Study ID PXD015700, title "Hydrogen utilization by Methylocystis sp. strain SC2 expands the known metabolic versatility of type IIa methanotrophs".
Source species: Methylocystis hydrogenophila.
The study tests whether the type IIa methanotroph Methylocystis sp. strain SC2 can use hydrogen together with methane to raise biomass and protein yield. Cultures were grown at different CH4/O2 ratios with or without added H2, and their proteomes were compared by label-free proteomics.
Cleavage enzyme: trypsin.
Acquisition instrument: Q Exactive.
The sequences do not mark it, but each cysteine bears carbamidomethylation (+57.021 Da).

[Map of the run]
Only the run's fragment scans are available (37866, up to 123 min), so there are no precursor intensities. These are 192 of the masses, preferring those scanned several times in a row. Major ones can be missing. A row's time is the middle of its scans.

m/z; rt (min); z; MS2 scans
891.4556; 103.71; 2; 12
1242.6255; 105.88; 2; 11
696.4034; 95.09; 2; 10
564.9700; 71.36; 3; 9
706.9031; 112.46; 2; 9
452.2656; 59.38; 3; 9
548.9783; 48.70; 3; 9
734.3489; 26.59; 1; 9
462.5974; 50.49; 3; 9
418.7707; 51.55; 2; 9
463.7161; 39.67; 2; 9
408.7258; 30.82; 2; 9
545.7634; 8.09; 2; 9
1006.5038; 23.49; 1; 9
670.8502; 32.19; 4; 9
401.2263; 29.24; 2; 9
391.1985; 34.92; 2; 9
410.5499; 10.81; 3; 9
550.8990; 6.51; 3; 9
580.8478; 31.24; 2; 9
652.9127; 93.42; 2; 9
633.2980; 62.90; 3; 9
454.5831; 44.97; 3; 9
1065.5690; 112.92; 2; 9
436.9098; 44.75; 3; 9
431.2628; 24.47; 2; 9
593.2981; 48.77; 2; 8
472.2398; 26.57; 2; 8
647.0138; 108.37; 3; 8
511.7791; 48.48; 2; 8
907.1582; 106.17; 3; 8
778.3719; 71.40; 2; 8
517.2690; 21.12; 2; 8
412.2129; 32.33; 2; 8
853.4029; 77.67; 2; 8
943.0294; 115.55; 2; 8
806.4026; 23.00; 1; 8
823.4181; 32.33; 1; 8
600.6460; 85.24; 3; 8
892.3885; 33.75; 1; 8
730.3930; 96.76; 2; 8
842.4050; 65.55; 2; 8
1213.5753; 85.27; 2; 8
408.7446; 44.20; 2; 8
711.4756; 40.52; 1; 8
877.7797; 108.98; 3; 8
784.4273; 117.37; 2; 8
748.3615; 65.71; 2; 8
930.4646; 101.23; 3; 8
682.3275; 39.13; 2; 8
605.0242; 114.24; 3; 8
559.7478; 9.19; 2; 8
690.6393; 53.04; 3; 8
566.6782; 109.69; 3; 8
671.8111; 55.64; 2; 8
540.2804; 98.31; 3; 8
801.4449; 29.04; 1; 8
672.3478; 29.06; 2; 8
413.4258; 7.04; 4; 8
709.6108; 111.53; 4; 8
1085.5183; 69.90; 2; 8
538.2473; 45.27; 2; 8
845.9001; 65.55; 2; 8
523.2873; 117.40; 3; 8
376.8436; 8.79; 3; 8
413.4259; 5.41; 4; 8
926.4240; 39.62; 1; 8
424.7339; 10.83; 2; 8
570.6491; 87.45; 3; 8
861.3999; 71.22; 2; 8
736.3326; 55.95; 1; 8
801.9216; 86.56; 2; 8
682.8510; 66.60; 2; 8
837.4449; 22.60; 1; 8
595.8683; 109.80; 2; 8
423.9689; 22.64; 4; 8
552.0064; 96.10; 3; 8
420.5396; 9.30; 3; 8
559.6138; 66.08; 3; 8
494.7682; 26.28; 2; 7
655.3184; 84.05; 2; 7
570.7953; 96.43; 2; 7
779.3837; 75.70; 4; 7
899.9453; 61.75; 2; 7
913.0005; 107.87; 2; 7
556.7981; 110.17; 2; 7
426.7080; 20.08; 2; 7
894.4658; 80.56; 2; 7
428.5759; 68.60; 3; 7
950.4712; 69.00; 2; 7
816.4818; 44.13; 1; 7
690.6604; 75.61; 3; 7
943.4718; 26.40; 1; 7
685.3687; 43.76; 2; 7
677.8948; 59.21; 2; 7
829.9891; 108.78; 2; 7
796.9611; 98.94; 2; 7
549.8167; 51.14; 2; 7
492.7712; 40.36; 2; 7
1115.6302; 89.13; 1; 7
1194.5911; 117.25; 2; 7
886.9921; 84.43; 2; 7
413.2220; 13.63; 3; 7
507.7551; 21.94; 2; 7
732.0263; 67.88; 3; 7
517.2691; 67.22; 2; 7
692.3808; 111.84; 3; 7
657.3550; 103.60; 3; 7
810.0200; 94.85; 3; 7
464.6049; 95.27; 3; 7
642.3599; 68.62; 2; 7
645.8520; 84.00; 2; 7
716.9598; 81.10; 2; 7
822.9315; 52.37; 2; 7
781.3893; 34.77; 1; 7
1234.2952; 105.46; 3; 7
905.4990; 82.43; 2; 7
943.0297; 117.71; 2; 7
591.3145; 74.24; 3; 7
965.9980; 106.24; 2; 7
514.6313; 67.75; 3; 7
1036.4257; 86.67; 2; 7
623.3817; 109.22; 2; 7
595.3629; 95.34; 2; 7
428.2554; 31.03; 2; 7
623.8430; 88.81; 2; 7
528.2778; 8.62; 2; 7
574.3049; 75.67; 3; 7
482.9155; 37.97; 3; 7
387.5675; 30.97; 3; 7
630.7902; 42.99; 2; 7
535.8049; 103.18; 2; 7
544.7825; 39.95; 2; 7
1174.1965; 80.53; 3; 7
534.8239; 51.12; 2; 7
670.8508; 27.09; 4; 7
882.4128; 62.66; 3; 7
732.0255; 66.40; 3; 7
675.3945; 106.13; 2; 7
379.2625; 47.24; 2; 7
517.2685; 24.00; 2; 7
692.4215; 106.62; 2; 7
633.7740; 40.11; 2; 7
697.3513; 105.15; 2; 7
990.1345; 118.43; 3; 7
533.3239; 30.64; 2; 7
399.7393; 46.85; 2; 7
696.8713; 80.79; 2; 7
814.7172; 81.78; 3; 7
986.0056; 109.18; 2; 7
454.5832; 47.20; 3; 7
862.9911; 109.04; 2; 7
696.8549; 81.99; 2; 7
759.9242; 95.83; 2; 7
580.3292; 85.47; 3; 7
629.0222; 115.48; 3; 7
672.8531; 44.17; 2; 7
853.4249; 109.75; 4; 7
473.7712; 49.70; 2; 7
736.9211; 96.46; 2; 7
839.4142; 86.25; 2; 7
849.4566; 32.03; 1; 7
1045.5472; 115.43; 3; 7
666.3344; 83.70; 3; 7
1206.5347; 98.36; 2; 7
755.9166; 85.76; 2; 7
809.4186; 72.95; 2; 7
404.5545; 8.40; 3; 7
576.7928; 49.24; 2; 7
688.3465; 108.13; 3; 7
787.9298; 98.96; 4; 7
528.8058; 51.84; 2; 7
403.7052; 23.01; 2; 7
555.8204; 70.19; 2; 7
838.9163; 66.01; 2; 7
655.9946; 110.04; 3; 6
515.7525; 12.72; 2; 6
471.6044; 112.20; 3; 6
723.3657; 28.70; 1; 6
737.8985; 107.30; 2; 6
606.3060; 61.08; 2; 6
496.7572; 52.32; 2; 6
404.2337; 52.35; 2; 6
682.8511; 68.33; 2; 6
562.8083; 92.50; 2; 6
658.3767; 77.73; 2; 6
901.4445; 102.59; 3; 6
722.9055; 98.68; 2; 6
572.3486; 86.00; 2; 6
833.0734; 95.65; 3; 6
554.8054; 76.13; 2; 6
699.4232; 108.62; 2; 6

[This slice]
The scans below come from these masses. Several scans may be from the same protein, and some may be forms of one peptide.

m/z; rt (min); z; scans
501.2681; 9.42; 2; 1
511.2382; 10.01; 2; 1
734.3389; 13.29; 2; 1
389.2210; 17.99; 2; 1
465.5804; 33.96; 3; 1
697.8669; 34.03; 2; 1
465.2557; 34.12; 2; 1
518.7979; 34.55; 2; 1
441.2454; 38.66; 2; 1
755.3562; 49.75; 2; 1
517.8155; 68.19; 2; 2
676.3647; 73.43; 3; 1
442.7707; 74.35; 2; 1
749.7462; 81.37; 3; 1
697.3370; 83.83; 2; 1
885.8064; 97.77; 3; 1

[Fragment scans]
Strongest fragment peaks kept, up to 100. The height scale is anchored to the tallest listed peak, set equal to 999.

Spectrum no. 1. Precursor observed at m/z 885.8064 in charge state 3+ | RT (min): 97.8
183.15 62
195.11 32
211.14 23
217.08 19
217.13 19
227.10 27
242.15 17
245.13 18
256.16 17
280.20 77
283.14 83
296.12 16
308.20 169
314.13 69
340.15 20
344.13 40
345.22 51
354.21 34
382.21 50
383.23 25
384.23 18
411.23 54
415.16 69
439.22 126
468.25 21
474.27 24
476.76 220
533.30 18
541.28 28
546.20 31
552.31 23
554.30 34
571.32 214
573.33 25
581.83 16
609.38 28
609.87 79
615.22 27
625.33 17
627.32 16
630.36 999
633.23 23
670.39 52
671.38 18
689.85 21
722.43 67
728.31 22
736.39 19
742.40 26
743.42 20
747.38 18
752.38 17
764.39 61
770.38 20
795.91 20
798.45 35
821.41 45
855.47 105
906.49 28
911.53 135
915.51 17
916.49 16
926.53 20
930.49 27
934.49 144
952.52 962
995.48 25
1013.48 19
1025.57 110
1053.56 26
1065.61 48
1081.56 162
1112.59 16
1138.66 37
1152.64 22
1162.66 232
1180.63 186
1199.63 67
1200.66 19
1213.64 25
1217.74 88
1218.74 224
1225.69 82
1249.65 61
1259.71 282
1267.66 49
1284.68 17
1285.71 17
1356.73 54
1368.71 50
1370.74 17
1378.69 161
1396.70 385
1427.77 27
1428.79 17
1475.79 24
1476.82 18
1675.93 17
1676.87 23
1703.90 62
Annotation:
345.22	y3 +GIR
474.27	y4 +E
571.32	y5 +P
670.39	y6 +V
798.45	y7 +Q
855.47	y8 +G
952.52	y9 +P
476.76	y9++
1065.61	y10 +I
533.30	y10++
1162.66	y11 +P
581.83	y11++
1259.71	y12 +P
630.36	y12++
1475.79	y14 +SE
256.16	b3 +AAL
384.23	b4 +Q
627.32	b6 +GW
764.39	b7 +H
821.41	b8 +G
934.49	b9 +L
1081.56	b10 +F
541.28	b10++
1180.63	b11 +V
1267.66	b12 +S
1396.70	b13 +E
747.38	b14++ +P
795.91	b15++ +P
1703.90	b16 +I
468.25	y9-NH3++
1370.74	y13-H2O
1249.65	b12-H2O
625.33	b12-H2O++
1378.69	b13-H2O
689.85	b13-H2O++
736.39	a7
906.49	a9
1053.56	a10
1152.64	a11
1368.71	a13
183.15	internal PI-CO
195.11	internal PP
211.14	internal PI
227.10	internal EP
242.15	internal LQ
283.14	internal PGQ
296.12	internal SEP-H2O
308.20	internal PPI
314.13	internal SEP
382.21	internal PGQV
Leading candidate: AALQGWHGLFVSEPPIPGQVPEGIR, very strong
Source protein: Glycosyltransferase (EHO51_09745, A0A3G8M7A8, Methylocystis rosea)

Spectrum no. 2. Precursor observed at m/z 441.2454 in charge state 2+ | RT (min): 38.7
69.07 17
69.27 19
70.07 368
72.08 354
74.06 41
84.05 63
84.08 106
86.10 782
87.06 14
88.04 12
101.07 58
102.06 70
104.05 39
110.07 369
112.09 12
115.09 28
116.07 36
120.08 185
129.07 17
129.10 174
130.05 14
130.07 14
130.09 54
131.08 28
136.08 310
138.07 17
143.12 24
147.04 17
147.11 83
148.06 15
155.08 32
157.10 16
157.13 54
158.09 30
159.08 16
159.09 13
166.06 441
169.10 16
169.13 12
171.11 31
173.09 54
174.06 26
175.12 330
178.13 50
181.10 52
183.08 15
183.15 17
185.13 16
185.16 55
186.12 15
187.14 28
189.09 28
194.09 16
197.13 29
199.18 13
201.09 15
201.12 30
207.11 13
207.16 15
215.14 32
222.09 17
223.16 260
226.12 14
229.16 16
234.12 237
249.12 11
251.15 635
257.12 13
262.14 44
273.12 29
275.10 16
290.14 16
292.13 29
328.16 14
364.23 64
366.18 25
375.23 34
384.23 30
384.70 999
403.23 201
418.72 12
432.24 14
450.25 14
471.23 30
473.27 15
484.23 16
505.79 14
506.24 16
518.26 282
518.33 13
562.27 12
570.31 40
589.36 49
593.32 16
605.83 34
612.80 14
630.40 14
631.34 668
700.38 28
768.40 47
Annotation:
175.12	y1 +R
290.14	y2 +D
403.23	y3 +I
518.26	y4 +D
631.34	y5 +I
768.40	y6 +H
384.70	y6++
251.15	b2 +IH
364.23	b3 +I
158.09	y1-NH3
273.12	y2-NH3
223.16	a2
432.24	precursor-H2O++
366.18	internal HID
86.10	immonium L/I
88.04	immonium D
110.07	immonium H
112.09	immonium R-NH3
Leading candidate: IHIDIDR, very strong
Source protein: Acetolactate synthase (F7D13_08430, A0ABX6ELI8, Methylocystis rosea)

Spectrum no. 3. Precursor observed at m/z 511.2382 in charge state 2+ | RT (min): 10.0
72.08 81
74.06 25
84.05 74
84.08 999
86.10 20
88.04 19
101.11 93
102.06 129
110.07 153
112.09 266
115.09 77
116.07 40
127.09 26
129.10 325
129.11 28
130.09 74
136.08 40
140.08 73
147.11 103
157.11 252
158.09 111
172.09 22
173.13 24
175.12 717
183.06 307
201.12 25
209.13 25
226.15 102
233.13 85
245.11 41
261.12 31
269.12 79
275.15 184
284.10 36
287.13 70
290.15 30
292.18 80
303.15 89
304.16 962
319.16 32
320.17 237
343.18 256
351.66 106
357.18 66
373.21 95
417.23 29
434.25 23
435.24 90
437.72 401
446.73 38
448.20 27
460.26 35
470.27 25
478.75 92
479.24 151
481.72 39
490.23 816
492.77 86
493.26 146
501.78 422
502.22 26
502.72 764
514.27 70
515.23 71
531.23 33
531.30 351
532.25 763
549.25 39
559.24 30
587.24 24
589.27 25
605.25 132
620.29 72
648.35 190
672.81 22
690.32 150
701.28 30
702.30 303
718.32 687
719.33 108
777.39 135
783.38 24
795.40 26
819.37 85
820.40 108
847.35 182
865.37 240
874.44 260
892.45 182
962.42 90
Annotation:
175.12	y1 +R
304.16	y2 +E
490.23	y4 +GE
605.25	y5 +N[Deamidated]
702.30	y6 +P
351.66	y6++
865.37	y7 +Y
320.17	b2 +RY
417.23	b3 +P
532.25	b4 +N[Deamidated]
589.27	b5 +G
718.32	b6 +E
847.35	b7 +E
157.11	y1-H2O
158.09	y1-NH3
287.13	y2-NH3
587.24	y5-H2O
303.15	b2-NH3
515.23	b4-NH3
701.28	b6-NH3
129.11	a1
292.18	a2
690.32	a6
819.37	a7
502.72	precursor-NH3++
233.13	internal YP-CO
261.12	internal YP
84.05	immonium E-H2O
102.06	immonium E
112.09	immonium R-NH3
136.08	immonium Y
Leading candidate: RYPN[Deamidated]GEER, very strong
Source protein: NADH-quinone oxidoreductase subunit I (nuoI, A0A3G8M242, Methylocystis rosea)

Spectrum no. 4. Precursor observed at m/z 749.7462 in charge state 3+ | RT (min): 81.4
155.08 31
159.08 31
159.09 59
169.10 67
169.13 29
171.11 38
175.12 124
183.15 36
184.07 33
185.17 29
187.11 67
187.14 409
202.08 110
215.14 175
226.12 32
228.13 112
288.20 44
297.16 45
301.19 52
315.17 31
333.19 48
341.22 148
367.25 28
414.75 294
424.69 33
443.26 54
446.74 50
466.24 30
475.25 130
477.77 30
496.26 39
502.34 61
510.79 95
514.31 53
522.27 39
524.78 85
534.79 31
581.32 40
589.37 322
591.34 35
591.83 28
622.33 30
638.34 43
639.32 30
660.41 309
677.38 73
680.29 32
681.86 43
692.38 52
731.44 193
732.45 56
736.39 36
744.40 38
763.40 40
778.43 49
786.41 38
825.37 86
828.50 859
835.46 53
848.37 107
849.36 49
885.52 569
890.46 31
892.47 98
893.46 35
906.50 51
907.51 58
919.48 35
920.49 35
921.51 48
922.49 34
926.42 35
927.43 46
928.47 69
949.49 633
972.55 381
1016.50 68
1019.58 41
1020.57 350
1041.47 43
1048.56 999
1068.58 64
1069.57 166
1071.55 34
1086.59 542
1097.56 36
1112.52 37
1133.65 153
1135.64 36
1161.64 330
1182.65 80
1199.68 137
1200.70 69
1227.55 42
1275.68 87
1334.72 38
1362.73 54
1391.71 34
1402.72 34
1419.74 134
Annotation:
175.12	y1 +R
288.20	y2 +L
502.34	y4 +TL
589.37	y5 +S
660.41	y6 +A
731.44	y7 +A
828.50	y8 +P
414.75	y8++
885.52	y9 +G
443.26	y9++
972.55	y10 +S
1086.59	y11 +N
1199.68	y12 +I
367.25	b3 +RPI
514.31	b4 +F
677.38	b5 +Y
778.43	b6 +T
892.47	b8 +GG
446.74	b8++
949.49	b9 +G
475.25	b9++
1048.56	b10 +V
524.78	b10++
1161.64	b11 +I
581.32	b11++
1275.68	b12 +N
638.34	b12++
1362.73	b13 +S
681.86	b13++
1419.74	b14 +G
477.77	y10-H2O++
1068.58	y11-H2O
1069.57	y11-NH3
534.79	y11-H2O++
1182.65	y12-NH3
591.34	y12-H2O++
591.83	y12-NH3++
466.24	b9-H2O++
1402.72	b14-NH3
1020.57	a10
1133.65	a11
1334.72	a13
155.08	internal GP
159.08	internal TG
169.10	internal PA
184.07	internal NS-H2O
187.14	internal TL-CO
202.08	internal NS
215.14	internal TL
226.12	internal GPA
228.13	internal IN
297.16	internal GPAA
315.17	internal INS
Leading candidate: RPIFYTGGGVINSGPAASTLLR, very strong
Source protein: Acetolactate synthase (F7D13_08430, A0ABX6ELI8, Methylocystis rosea)

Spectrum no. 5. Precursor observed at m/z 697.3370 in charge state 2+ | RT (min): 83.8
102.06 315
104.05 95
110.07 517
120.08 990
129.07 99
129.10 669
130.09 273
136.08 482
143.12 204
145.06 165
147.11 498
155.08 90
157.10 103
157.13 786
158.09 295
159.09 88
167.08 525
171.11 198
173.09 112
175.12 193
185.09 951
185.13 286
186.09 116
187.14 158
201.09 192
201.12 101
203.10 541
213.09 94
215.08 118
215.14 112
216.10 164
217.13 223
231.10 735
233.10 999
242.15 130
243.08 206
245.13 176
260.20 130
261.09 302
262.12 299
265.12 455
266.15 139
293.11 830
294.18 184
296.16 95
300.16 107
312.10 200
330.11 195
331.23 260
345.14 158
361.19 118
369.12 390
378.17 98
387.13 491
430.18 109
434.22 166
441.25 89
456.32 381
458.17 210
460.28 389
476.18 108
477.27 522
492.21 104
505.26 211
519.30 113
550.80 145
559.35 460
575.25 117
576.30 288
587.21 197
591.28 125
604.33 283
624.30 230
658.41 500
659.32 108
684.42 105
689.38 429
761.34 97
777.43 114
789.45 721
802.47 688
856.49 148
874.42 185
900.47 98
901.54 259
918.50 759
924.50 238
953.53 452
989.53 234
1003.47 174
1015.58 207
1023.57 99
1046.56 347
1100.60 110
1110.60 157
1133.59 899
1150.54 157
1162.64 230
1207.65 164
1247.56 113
Annotation:
147.11	y1 +K
260.20	y2 +L
331.23	y3 +A
460.28	y4 +E
559.35	y5 +V
658.41	y6 +V
789.45	y7 +M
918.50	y8 +E
989.53	y9 +A
1046.56	y10 +G
1133.59	y11 +S
261.09	b2 +EM
476.18	b5 +SGA
1247.56	b12
129.10	y1-H2O
130.09	y1-NH3
624.30	y12-NH3++
243.08	b2-H2O
330.11	b3-H2O
387.13	b4-H2O
458.17	b5-H2O
587.21	b6-H2O
102.06	a1
233.10	a2
216.10	internal SGA
300.16	internal VEA
345.14	internal SGAE
104.05	immonium M
Leading candidate: EMSGAEMVVEALK, very strong
Source protein: Acetolactate synthase (F7D13_08430, A0ABX6ELI8, Methylocystis rosea)
Likely also present: TEFNVILAATGEK (2+, m/z 696.87): b2 231.10, b3 378.17, y4 434.22, b4 492.21, y5 505.26, y6 576.30, b5 591.28, y7 689.38, y8 802.47, y9 901.54, y10 1015.58, y11 1162.64

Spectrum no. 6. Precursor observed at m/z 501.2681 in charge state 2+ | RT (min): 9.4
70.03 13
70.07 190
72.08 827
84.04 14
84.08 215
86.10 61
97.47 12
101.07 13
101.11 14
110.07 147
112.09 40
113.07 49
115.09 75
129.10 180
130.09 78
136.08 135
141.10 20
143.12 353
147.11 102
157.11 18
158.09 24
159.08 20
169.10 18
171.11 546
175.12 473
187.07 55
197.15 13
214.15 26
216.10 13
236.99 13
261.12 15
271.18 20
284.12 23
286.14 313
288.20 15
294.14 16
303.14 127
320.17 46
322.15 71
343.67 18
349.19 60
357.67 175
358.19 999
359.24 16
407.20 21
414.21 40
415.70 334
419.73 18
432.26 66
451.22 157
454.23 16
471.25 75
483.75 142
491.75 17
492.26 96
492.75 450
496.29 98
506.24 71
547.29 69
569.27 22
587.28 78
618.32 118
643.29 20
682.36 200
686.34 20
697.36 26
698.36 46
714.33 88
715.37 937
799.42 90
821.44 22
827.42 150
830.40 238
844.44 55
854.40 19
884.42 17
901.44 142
Annotation:
175.12	y1 +R
288.20	y2 +L
359.24	y3 +A
496.29	y4 +H
682.36	y6 +GE
419.73	y7++ +R
320.17	b2 +YR
506.24	b4 +GE
643.29	b5 +H
322.15	b5++
714.33	b6 +A
357.67	b6++
827.42	b7 +L
414.21	b7++
157.11	y1-H2O
158.09	y1-NH3
271.18	y2-NH3
821.44	y7-NH3
303.14	b2-NH3
686.34	a6
799.42	a7
492.26	precursor-H2O++
492.75	precursor-NH3++
84.04	immonium E-H2O
86.10	immonium L/I
110.07	immonium H
112.09	immonium R-NH3
136.08	immonium Y
Leading candidate: YRGEHALR, very strong
Source protein: NADH-quinone oxidoreductase subunit I (nuoI, A0A3G8M242, Methylocystis rosea)

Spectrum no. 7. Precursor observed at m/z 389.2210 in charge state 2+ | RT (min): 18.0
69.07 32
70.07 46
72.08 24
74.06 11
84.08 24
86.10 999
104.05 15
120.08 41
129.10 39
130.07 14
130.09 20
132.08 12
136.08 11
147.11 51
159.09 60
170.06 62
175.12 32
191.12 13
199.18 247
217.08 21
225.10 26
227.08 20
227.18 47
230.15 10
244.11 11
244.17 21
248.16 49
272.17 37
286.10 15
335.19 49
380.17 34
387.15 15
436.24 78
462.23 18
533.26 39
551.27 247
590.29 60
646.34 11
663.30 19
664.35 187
Annotation:
147.11	y1 +K
248.16	y2 +T
335.19	y3 +S
436.24	y4 +T
551.27	y5 +D
664.35	y6 +L
227.18	b2 +IL
129.10	y1-H2O
130.09	y1-NH3
230.15	y2-H2O
533.26	y5-H2O
646.34	y6-H2O
199.18	a2
217.08	internal DT
74.06	immonium T
84.08	immonium K-NH3
86.10	immonium L/I
Leading candidate: ILDTSTK, very strong
Source protein: Small ribosomal subunit protein uS10 (rpsJ, A0A3G8M8I7, Methylocystis rosea)

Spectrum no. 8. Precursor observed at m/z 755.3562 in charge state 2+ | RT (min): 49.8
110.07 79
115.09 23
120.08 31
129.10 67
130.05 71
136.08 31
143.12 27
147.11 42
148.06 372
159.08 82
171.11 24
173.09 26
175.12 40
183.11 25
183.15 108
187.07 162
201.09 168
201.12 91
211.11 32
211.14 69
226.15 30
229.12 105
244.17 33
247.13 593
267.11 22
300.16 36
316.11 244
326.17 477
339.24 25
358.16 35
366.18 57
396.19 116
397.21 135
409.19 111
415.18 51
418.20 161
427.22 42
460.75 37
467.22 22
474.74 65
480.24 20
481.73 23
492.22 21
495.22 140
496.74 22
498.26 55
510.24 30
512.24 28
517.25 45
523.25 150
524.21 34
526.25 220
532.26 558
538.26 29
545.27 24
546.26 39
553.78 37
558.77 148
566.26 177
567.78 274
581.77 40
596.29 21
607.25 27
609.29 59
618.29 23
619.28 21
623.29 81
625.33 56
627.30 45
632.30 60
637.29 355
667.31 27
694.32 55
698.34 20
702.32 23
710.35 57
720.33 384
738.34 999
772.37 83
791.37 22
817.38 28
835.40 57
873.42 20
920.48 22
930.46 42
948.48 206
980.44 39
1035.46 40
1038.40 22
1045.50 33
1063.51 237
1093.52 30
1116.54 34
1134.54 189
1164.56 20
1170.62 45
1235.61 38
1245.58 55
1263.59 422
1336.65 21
Annotation:
148.06	y1 +E
247.13	y2 +V
772.37	y7
873.42	y8 +T
229.12	b2 +LD
366.18	b3 +H
495.22	b4 +E
566.26	b5 +A
637.29	b6 +A
738.34	b7 +T
835.40	b8 +P
418.20	b8++
948.48	b9 +I
474.74	b9++
1063.51	b10 +D
532.26	b10++
1134.54	b11 +A
567.78	b11++
1263.59	b12 +E
632.30	b12++
130.05	y1-H2O
358.16	y3-H2O
211.11	b2-H2O
619.28	b6-H2O
720.33	b7-H2O
817.38	b8-H2O
409.19	b8-H2O++
930.46	b9-H2O
1045.50	b10-H2O
523.25	b10-H2O++
1116.54	b11-H2O
558.77	b11-H2O++
1245.58	b12-H2O
623.29	b12-H2O++
201.12	a2
467.22	a4
538.26	a5
710.35	a7
920.48	a9
159.08	internal DA-CO
173.09	internal AT
183.15	internal PI-CO
187.07	internal DA
201.09	internal EA
211.14	internal PI
267.11	internal HE
300.16	internal IDA
316.11	internal DAE
326.17	internal PID
397.21	internal PIDA
427.22	internal TPID
526.25	internal PIDAE
110.07	immonium H
Leading candidate: LDHEAATPIDAEVE, very strong
Source protein: Glycosyltransferase (EHO51_09745, A0A3G8M7A8, Methylocystis rosea)

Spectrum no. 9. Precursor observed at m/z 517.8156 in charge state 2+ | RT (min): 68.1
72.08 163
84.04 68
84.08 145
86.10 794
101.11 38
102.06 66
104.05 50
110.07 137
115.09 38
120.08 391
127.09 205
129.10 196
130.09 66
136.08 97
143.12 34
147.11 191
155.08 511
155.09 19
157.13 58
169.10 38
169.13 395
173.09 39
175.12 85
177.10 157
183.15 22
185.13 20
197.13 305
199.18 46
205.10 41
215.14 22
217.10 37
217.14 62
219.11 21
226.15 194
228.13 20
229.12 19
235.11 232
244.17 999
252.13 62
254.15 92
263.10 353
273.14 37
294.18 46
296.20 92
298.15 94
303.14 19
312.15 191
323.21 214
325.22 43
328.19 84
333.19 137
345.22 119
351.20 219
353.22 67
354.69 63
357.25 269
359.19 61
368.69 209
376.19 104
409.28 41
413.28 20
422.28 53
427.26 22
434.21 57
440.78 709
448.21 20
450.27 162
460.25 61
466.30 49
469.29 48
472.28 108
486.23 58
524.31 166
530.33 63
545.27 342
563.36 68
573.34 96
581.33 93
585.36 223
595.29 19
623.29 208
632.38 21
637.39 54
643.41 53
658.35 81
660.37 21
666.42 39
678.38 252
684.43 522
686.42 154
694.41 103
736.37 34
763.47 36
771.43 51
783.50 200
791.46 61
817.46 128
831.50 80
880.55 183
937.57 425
Annotation:
147.11	y1 +K
244.17	y2 +P
357.25	y3 +I
472.28	y4 +D
585.36	y5 +I
684.43	y6 +V
783.50	y7 +V
880.55	y8 +P
440.78	y8++
937.57	y9 +G
469.29	y9++
155.08	b2 +PG
252.13	b3 +P
351.20	b4 +V
450.27	b5 +V
563.36	b6 +I
678.38	b7 +D
791.46	b8 +I
129.10	y1-H2O
130.09	y1-NH3
226.15	y2-H2O
666.42	y6-H2O
660.37	b7-H2O
127.09	a2
323.21	a4
422.28	a5
763.47	a8
169.13	internal PV-CO
197.13	internal PV
229.12	internal ID
254.15	internal GPV
296.20	internal PVV
328.19	internal VID
353.22	internal GPVV
409.28	internal PVVI
427.26	internal VVID
524.31	internal PVVID
637.39	internal PVVIDI
72.08	immonium V
84.08	immonium K-NH3
86.10	immonium L/I
101.11	immonium K
Leading candidate: PGPVVIDIPK, very strong
Source protein: Acetolactate synthase (F7D13_08430, A0ABX6ELI8, Methylocystis rosea)

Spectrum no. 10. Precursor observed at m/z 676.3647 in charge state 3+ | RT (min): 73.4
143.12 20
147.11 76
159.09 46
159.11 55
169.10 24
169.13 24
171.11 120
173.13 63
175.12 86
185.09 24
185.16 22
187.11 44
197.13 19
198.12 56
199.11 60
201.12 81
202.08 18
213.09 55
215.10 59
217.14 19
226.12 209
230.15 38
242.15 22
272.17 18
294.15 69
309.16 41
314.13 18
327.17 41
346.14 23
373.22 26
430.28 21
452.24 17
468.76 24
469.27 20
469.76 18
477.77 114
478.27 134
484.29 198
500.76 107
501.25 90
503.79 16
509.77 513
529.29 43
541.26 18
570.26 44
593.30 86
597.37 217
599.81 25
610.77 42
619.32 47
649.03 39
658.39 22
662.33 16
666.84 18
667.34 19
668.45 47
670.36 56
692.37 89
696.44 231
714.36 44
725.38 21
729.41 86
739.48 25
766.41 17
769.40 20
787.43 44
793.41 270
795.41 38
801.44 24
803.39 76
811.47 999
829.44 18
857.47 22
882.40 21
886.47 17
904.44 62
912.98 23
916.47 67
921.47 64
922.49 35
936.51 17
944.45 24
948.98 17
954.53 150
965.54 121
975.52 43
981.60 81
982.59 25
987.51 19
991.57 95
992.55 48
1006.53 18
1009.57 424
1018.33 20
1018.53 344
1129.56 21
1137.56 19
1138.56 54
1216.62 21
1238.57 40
Annotation:
147.11	y1 +K
294.15	y2 +M[Oxidation]
478.27	y4 +AL
593.30	y5 +D
692.37	y6 +V
793.41	y7 +T
921.47	y8 +Q
1018.53	y9 +P
509.77	y9++
1216.62	y11 +PT
886.47	y16++
484.29	b4
597.37	b5 +I
696.44	b6 +V
811.47	b7 +D
1009.57	b9 +PT
230.15	y2-CH4SO
529.29	y5-CH4SO
857.47	y8-CH4SO
904.44	y8-NH3
452.24	y8-H2O++
954.53	y9-CH4SO
477.77	y9-CH4SO++
500.76	y9-H2O++
501.25	y9-NH3++
599.81	y11-H2O++
991.57	b9-H2O
992.55	b9-NH3
766.41	b14-H2O++
668.45	a6
670.36	precursor-H2O+++
171.11	internal PT-CO
173.13	internal TV-CO
185.09	internal DP-CO
187.11	internal VD-CO
198.12	internal PQ-CO
199.11	internal PT
201.12	internal TV
213.09	internal DP
215.10	internal VD
226.12	internal PQ
309.16	internal TPQ-H2O
314.13	internal DPT
327.17	internal TPQ
541.26	internal PQTVD
Leading candidate: RVLDIVDPTPQTVDALM[Oxidation]K, very strong
Source protein: Small ribosomal subunit protein uS10 (rpsJ, A0A3G8M8I7, Methylocystis rosea)

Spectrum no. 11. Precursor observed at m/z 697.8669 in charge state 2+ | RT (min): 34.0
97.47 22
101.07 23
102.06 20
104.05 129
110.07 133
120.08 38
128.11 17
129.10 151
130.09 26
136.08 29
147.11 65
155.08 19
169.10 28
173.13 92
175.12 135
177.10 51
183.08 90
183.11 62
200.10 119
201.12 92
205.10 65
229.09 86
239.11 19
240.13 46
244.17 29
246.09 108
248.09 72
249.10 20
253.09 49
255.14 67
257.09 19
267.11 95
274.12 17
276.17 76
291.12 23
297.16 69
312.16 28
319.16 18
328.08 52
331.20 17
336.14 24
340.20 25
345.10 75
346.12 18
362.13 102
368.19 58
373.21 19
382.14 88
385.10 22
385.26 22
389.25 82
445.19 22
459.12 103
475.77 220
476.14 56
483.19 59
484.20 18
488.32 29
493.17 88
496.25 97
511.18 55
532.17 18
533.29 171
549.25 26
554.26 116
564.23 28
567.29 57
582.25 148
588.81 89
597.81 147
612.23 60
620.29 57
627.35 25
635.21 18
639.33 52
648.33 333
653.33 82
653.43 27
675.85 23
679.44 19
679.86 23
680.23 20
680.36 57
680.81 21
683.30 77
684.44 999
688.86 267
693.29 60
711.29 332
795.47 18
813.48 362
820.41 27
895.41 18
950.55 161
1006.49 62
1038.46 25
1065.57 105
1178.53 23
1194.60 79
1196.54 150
Annotation:
175.12	y1 +R
276.17	y2 +T
389.25	y3 +I
488.32	y4 +V
684.44	y6 +PV
813.48	y7 +E
950.55	y8 +H
475.77	y8++
1065.57	y9 +D
533.29	y9++
1194.60	y10 +E
597.81	y10++
648.33	y11++ +T
201.12	b2 +VT
445.19	b4 +ED
582.25	b5 +H
711.29	b6 +E
1006.49	b9 +PVV
795.47	y7-H2O
588.81	y10-H2O++
639.33	y11-H2O++
183.11	b2-H2O
312.16	b3-H2O
693.29	b6-H2O
173.13	a2
554.26	a5
683.30	a6
688.86	precursor-H2O++
239.11	internal HE-CO
249.10	internal HE-H2O
253.09	internal DH
267.11	internal HE
346.12	internal TED
382.14	internal EDH
483.19	internal TEDH
511.18	internal EDHE
102.06	immonium E
110.07	immonium H
Leading candidate: VTEDHEPVVITR, very strong
Source protein: Antitoxin (EHO51_10455, A0A3G8M5H6, Methylocystis rosea)

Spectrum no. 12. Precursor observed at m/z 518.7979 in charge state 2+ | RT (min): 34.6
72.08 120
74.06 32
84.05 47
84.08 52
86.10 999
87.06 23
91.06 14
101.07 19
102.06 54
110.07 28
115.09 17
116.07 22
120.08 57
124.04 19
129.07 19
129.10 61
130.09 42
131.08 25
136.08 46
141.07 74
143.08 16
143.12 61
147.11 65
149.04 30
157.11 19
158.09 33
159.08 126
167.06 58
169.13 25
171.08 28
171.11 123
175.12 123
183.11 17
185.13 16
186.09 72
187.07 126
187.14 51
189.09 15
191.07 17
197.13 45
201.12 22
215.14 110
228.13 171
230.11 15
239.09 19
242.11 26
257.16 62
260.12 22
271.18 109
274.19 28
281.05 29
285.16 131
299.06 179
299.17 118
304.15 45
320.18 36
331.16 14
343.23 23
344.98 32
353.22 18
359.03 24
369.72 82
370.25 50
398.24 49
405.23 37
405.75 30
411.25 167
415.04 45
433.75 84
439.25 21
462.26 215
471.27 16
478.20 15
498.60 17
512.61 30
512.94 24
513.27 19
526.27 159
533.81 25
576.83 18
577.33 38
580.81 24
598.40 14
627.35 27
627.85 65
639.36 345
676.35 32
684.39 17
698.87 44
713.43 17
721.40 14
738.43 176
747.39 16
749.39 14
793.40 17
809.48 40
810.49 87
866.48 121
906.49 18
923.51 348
Annotation:
175.12	y1 +R
274.19	y2 +V
411.25	y3 +H
526.27	y4 +D
639.36	y5 +I
320.18	y5++
738.43	y6 +V
369.72	y6++
405.23	y7++ +A
866.48	y8 +G
433.75	y8++
923.51	y9 +G
462.26	y9++
171.11	b2 +IG
228.13	b3 +G
299.17	b4 +A
398.24	b5 +V
157.11	y1-H2O
158.09	y1-NH3
257.16	y2-NH3
721.40	y6-NH3
143.12	a2
271.18	a4
101.07	internal GA-CO
129.07	internal GA
186.09	internal GGA
285.16	internal GGAV
72.08	immonium V
86.10	immonium L/I
110.07	immonium H
Leading candidate: IGGAVIDHVR, very strong
Source protein: Glycosyltransferase (EHO51_09745, A0A3G8M7A8, Methylocystis rosea)

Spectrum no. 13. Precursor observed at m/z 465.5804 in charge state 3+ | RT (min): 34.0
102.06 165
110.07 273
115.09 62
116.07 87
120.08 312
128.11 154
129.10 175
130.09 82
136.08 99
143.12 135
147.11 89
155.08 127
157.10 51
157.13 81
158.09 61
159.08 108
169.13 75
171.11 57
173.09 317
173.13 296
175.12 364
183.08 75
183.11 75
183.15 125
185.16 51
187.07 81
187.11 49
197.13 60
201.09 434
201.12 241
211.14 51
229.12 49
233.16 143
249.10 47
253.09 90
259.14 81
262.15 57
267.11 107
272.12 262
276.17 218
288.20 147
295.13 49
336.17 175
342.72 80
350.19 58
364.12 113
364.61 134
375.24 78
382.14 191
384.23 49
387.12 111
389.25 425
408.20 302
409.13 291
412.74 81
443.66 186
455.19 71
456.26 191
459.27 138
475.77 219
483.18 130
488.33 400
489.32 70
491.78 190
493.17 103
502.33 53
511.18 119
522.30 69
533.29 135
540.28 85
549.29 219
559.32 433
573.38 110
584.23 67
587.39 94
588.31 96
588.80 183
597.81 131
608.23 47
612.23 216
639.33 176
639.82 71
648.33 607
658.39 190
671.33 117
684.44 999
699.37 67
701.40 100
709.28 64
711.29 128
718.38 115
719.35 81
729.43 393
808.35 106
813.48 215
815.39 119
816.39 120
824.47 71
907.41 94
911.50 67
The same neutral mass as scan 11, in a different charge state and at about the same time. Shared peaks include that scan's y2, y3, y6, y7, y8++, y9++, y10++ and y11++.
Annotation:
175.12	y1 +R
276.17	y2 +T
389.25	y3 +I
587.39	y5 +VV
684.44	y6 +P
342.72	y6++
813.48	y7 +E
475.77	y8++ +H
533.29	y9++ +D
597.81	y10++ +E
648.33	y11++ +T
201.12	b2 +VT
711.29	b6
808.35	b7 +P
907.41	b8 +V
158.09	y1-NH3
259.14	y2-NH3
588.80	y10-H2O++
639.33	y11-H2O++
639.82	y11-NH3++
183.11	b2-H2O
173.13	a2
364.12	internal EDH-H2O
382.14	internal EDH
483.18	internal TEDH
511.18	internal EDHE
102.06	immonium E
110.07	immonium H
Leading candidate: VTEDHEPVVITR, very strong
Source protein: Antitoxin (EHO51_10455, A0A3G8M5H6, Methylocystis rosea)

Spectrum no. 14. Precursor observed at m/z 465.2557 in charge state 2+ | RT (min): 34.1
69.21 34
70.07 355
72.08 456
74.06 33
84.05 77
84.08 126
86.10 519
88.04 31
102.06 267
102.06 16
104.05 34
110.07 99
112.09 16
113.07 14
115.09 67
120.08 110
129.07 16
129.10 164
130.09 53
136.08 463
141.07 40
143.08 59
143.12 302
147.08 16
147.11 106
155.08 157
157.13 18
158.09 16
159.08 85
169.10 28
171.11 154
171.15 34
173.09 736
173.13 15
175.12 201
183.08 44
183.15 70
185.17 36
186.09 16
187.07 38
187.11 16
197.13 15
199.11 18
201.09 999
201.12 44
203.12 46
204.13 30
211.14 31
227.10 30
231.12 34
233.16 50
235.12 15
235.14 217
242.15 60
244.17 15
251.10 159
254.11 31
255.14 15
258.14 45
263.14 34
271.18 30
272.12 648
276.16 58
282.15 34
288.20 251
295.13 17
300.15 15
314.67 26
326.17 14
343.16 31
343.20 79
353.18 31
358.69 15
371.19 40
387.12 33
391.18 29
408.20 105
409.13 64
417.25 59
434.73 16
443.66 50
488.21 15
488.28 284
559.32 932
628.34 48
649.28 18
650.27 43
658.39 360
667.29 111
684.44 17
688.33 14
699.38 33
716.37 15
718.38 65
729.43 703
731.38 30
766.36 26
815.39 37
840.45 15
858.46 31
Annotation: no assignments
Leading candidate: unknown

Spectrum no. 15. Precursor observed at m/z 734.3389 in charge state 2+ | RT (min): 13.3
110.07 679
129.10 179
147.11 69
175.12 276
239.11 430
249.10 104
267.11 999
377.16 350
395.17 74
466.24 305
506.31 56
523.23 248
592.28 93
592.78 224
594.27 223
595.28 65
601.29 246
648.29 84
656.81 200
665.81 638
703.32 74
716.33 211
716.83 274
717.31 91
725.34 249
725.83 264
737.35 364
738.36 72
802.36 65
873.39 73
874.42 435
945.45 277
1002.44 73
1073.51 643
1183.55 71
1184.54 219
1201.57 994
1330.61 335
Annotation:
175.12	y1 +R
466.24	y4 +GYA
595.28	y5 +E
737.35	y7 +AA
874.42	y8 +H
945.45	y9 +A
1073.51	y11 +GA
1201.57	y12 +Q
601.29	y12++
1330.61	y13 +E
665.81	y13++
267.11	b2 +HE
395.17	b3 +Q
523.23	b5 +GA
594.27	b6 +A
802.36	b8 +HA
873.39	b9 +A
1002.44	b10 +E
1183.55	y12-H2O
1184.54	y12-NH3
592.28	y12-H2O++
592.78	y12-NH3++
656.81	y13-H2O++
249.10	b2-H2O
377.16	b3-H2O
239.11	a2
725.34	precursor-H2O++
725.83	precursor-NH3++
110.07	immonium H
Leading candidate: HEQGAAHAAEGYAR, very strong
Source protein: Acetolactate synthase (F7D13_08430, A0ABX6ELI8, Methylocystis rosea)

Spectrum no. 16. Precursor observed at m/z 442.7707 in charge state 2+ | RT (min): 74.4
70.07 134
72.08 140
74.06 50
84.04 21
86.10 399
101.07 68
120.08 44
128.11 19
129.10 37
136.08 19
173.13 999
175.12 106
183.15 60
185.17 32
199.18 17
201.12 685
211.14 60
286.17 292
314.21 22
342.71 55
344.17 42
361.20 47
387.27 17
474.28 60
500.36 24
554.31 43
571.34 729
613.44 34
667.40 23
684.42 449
Annotation:
175.12	y1 +R
361.20	y2 +W
474.28	y3 +I
571.34	y4 +P
286.17	y4++
684.42	y5 +L
342.71	y5++
201.12	b2 +TV
314.21	b3 +L
344.17	y2-NH3
554.31	y4-NH3
667.40	y5-NH3
74.06	a1
173.13	a2
183.15	internal LP-CO
211.14	internal LP
70.07	immonium P
72.08	immonium V
86.10	immonium L/I
Leading candidate: TVLPIWR, very strong
Source protein: Glycosyltransferase (EHO51_09745, A0A3G8M7A8, Methylocystis rosea)

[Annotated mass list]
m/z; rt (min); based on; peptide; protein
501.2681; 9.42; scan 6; YRGEHALR; nuoI
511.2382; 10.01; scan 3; RYPN[Deamidated]GEER; nuoI
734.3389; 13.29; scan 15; HEQGAAHAAEGYAR; Acetolactate synthase (A0ABX6ELI8)
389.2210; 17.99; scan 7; ILDTSTK; rpsJ
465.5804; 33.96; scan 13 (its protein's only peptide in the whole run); VTEDHEPVVITR; Antitoxin (A0A3G8M5H6) (rests on one peptide)
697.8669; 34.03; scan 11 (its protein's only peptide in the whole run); VTEDHEPVVITR; Antitoxin (A0A3G8M5H6) (rests on one peptide)
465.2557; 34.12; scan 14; unknown; -
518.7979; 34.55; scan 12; IGGAVIDHVR; Glycosyltransferase (A0A3G8M7A8)
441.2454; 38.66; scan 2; IHIDIDR; Acetolactate synthase (A0ABX6ELI8)
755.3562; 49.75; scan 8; LDHEAATPIDAEVE; Glycosyltransferase (A0A3G8M7A8)
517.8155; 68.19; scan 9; PGPVVIDIPK; Acetolactate synthase (A0ABX6ELI8)
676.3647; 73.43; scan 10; RVLDIVDPTPQTVDALM[Oxidation]K; rpsJ
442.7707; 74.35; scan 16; TVLPIWR; Glycosyltransferase (A0A3G8M7A8)
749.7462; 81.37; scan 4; RPIFYTGGGVINSGPAASTLLR; Acetolactate synthase (A0ABX6ELI8)
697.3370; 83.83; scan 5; EMSGAEMVVEALK; Acetolactate synthase (A0ABX6ELI8)
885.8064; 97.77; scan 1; AALQGWHGLFVSEPPIPGQVPEGIR; Glycosyltransferase (A0A3G8M7A8)

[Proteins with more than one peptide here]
- Scans 1, 8, 12 and 16: 4 peptides of Glycosyltransferase (EHO51_09745, A0A3G8M7A8, Methylocystis rosea). These scans cover residues 113-122, 251-275, 295-301 and 418-431 of its 431 residues.
- Scans 2, 4, 5, 9 and 15: 5 peptides of Acetolactate synthase (F7D13_08430, A0ABX6ELI8, Methylocystis rosea). These scans cover residues 6-18, 53-66, 157-166, 209-230 and 304-310 of its 592 residues.
- Scans 3 and 6: 2 peptides of NADH-quinone oxidoreductase subunit I (nuoI, A0A3G8M242, Methylocystis rosea). These scans cover residues 46-61 of its 162 residues.
- Scans 7 and 10: 2 peptides of Small ribosomal subunit protein uS10 (rpsJ, A0A3G8M8I7, Methylocystis rosea). These scans cover residues 17-23 and 72-89 of its 102 residues.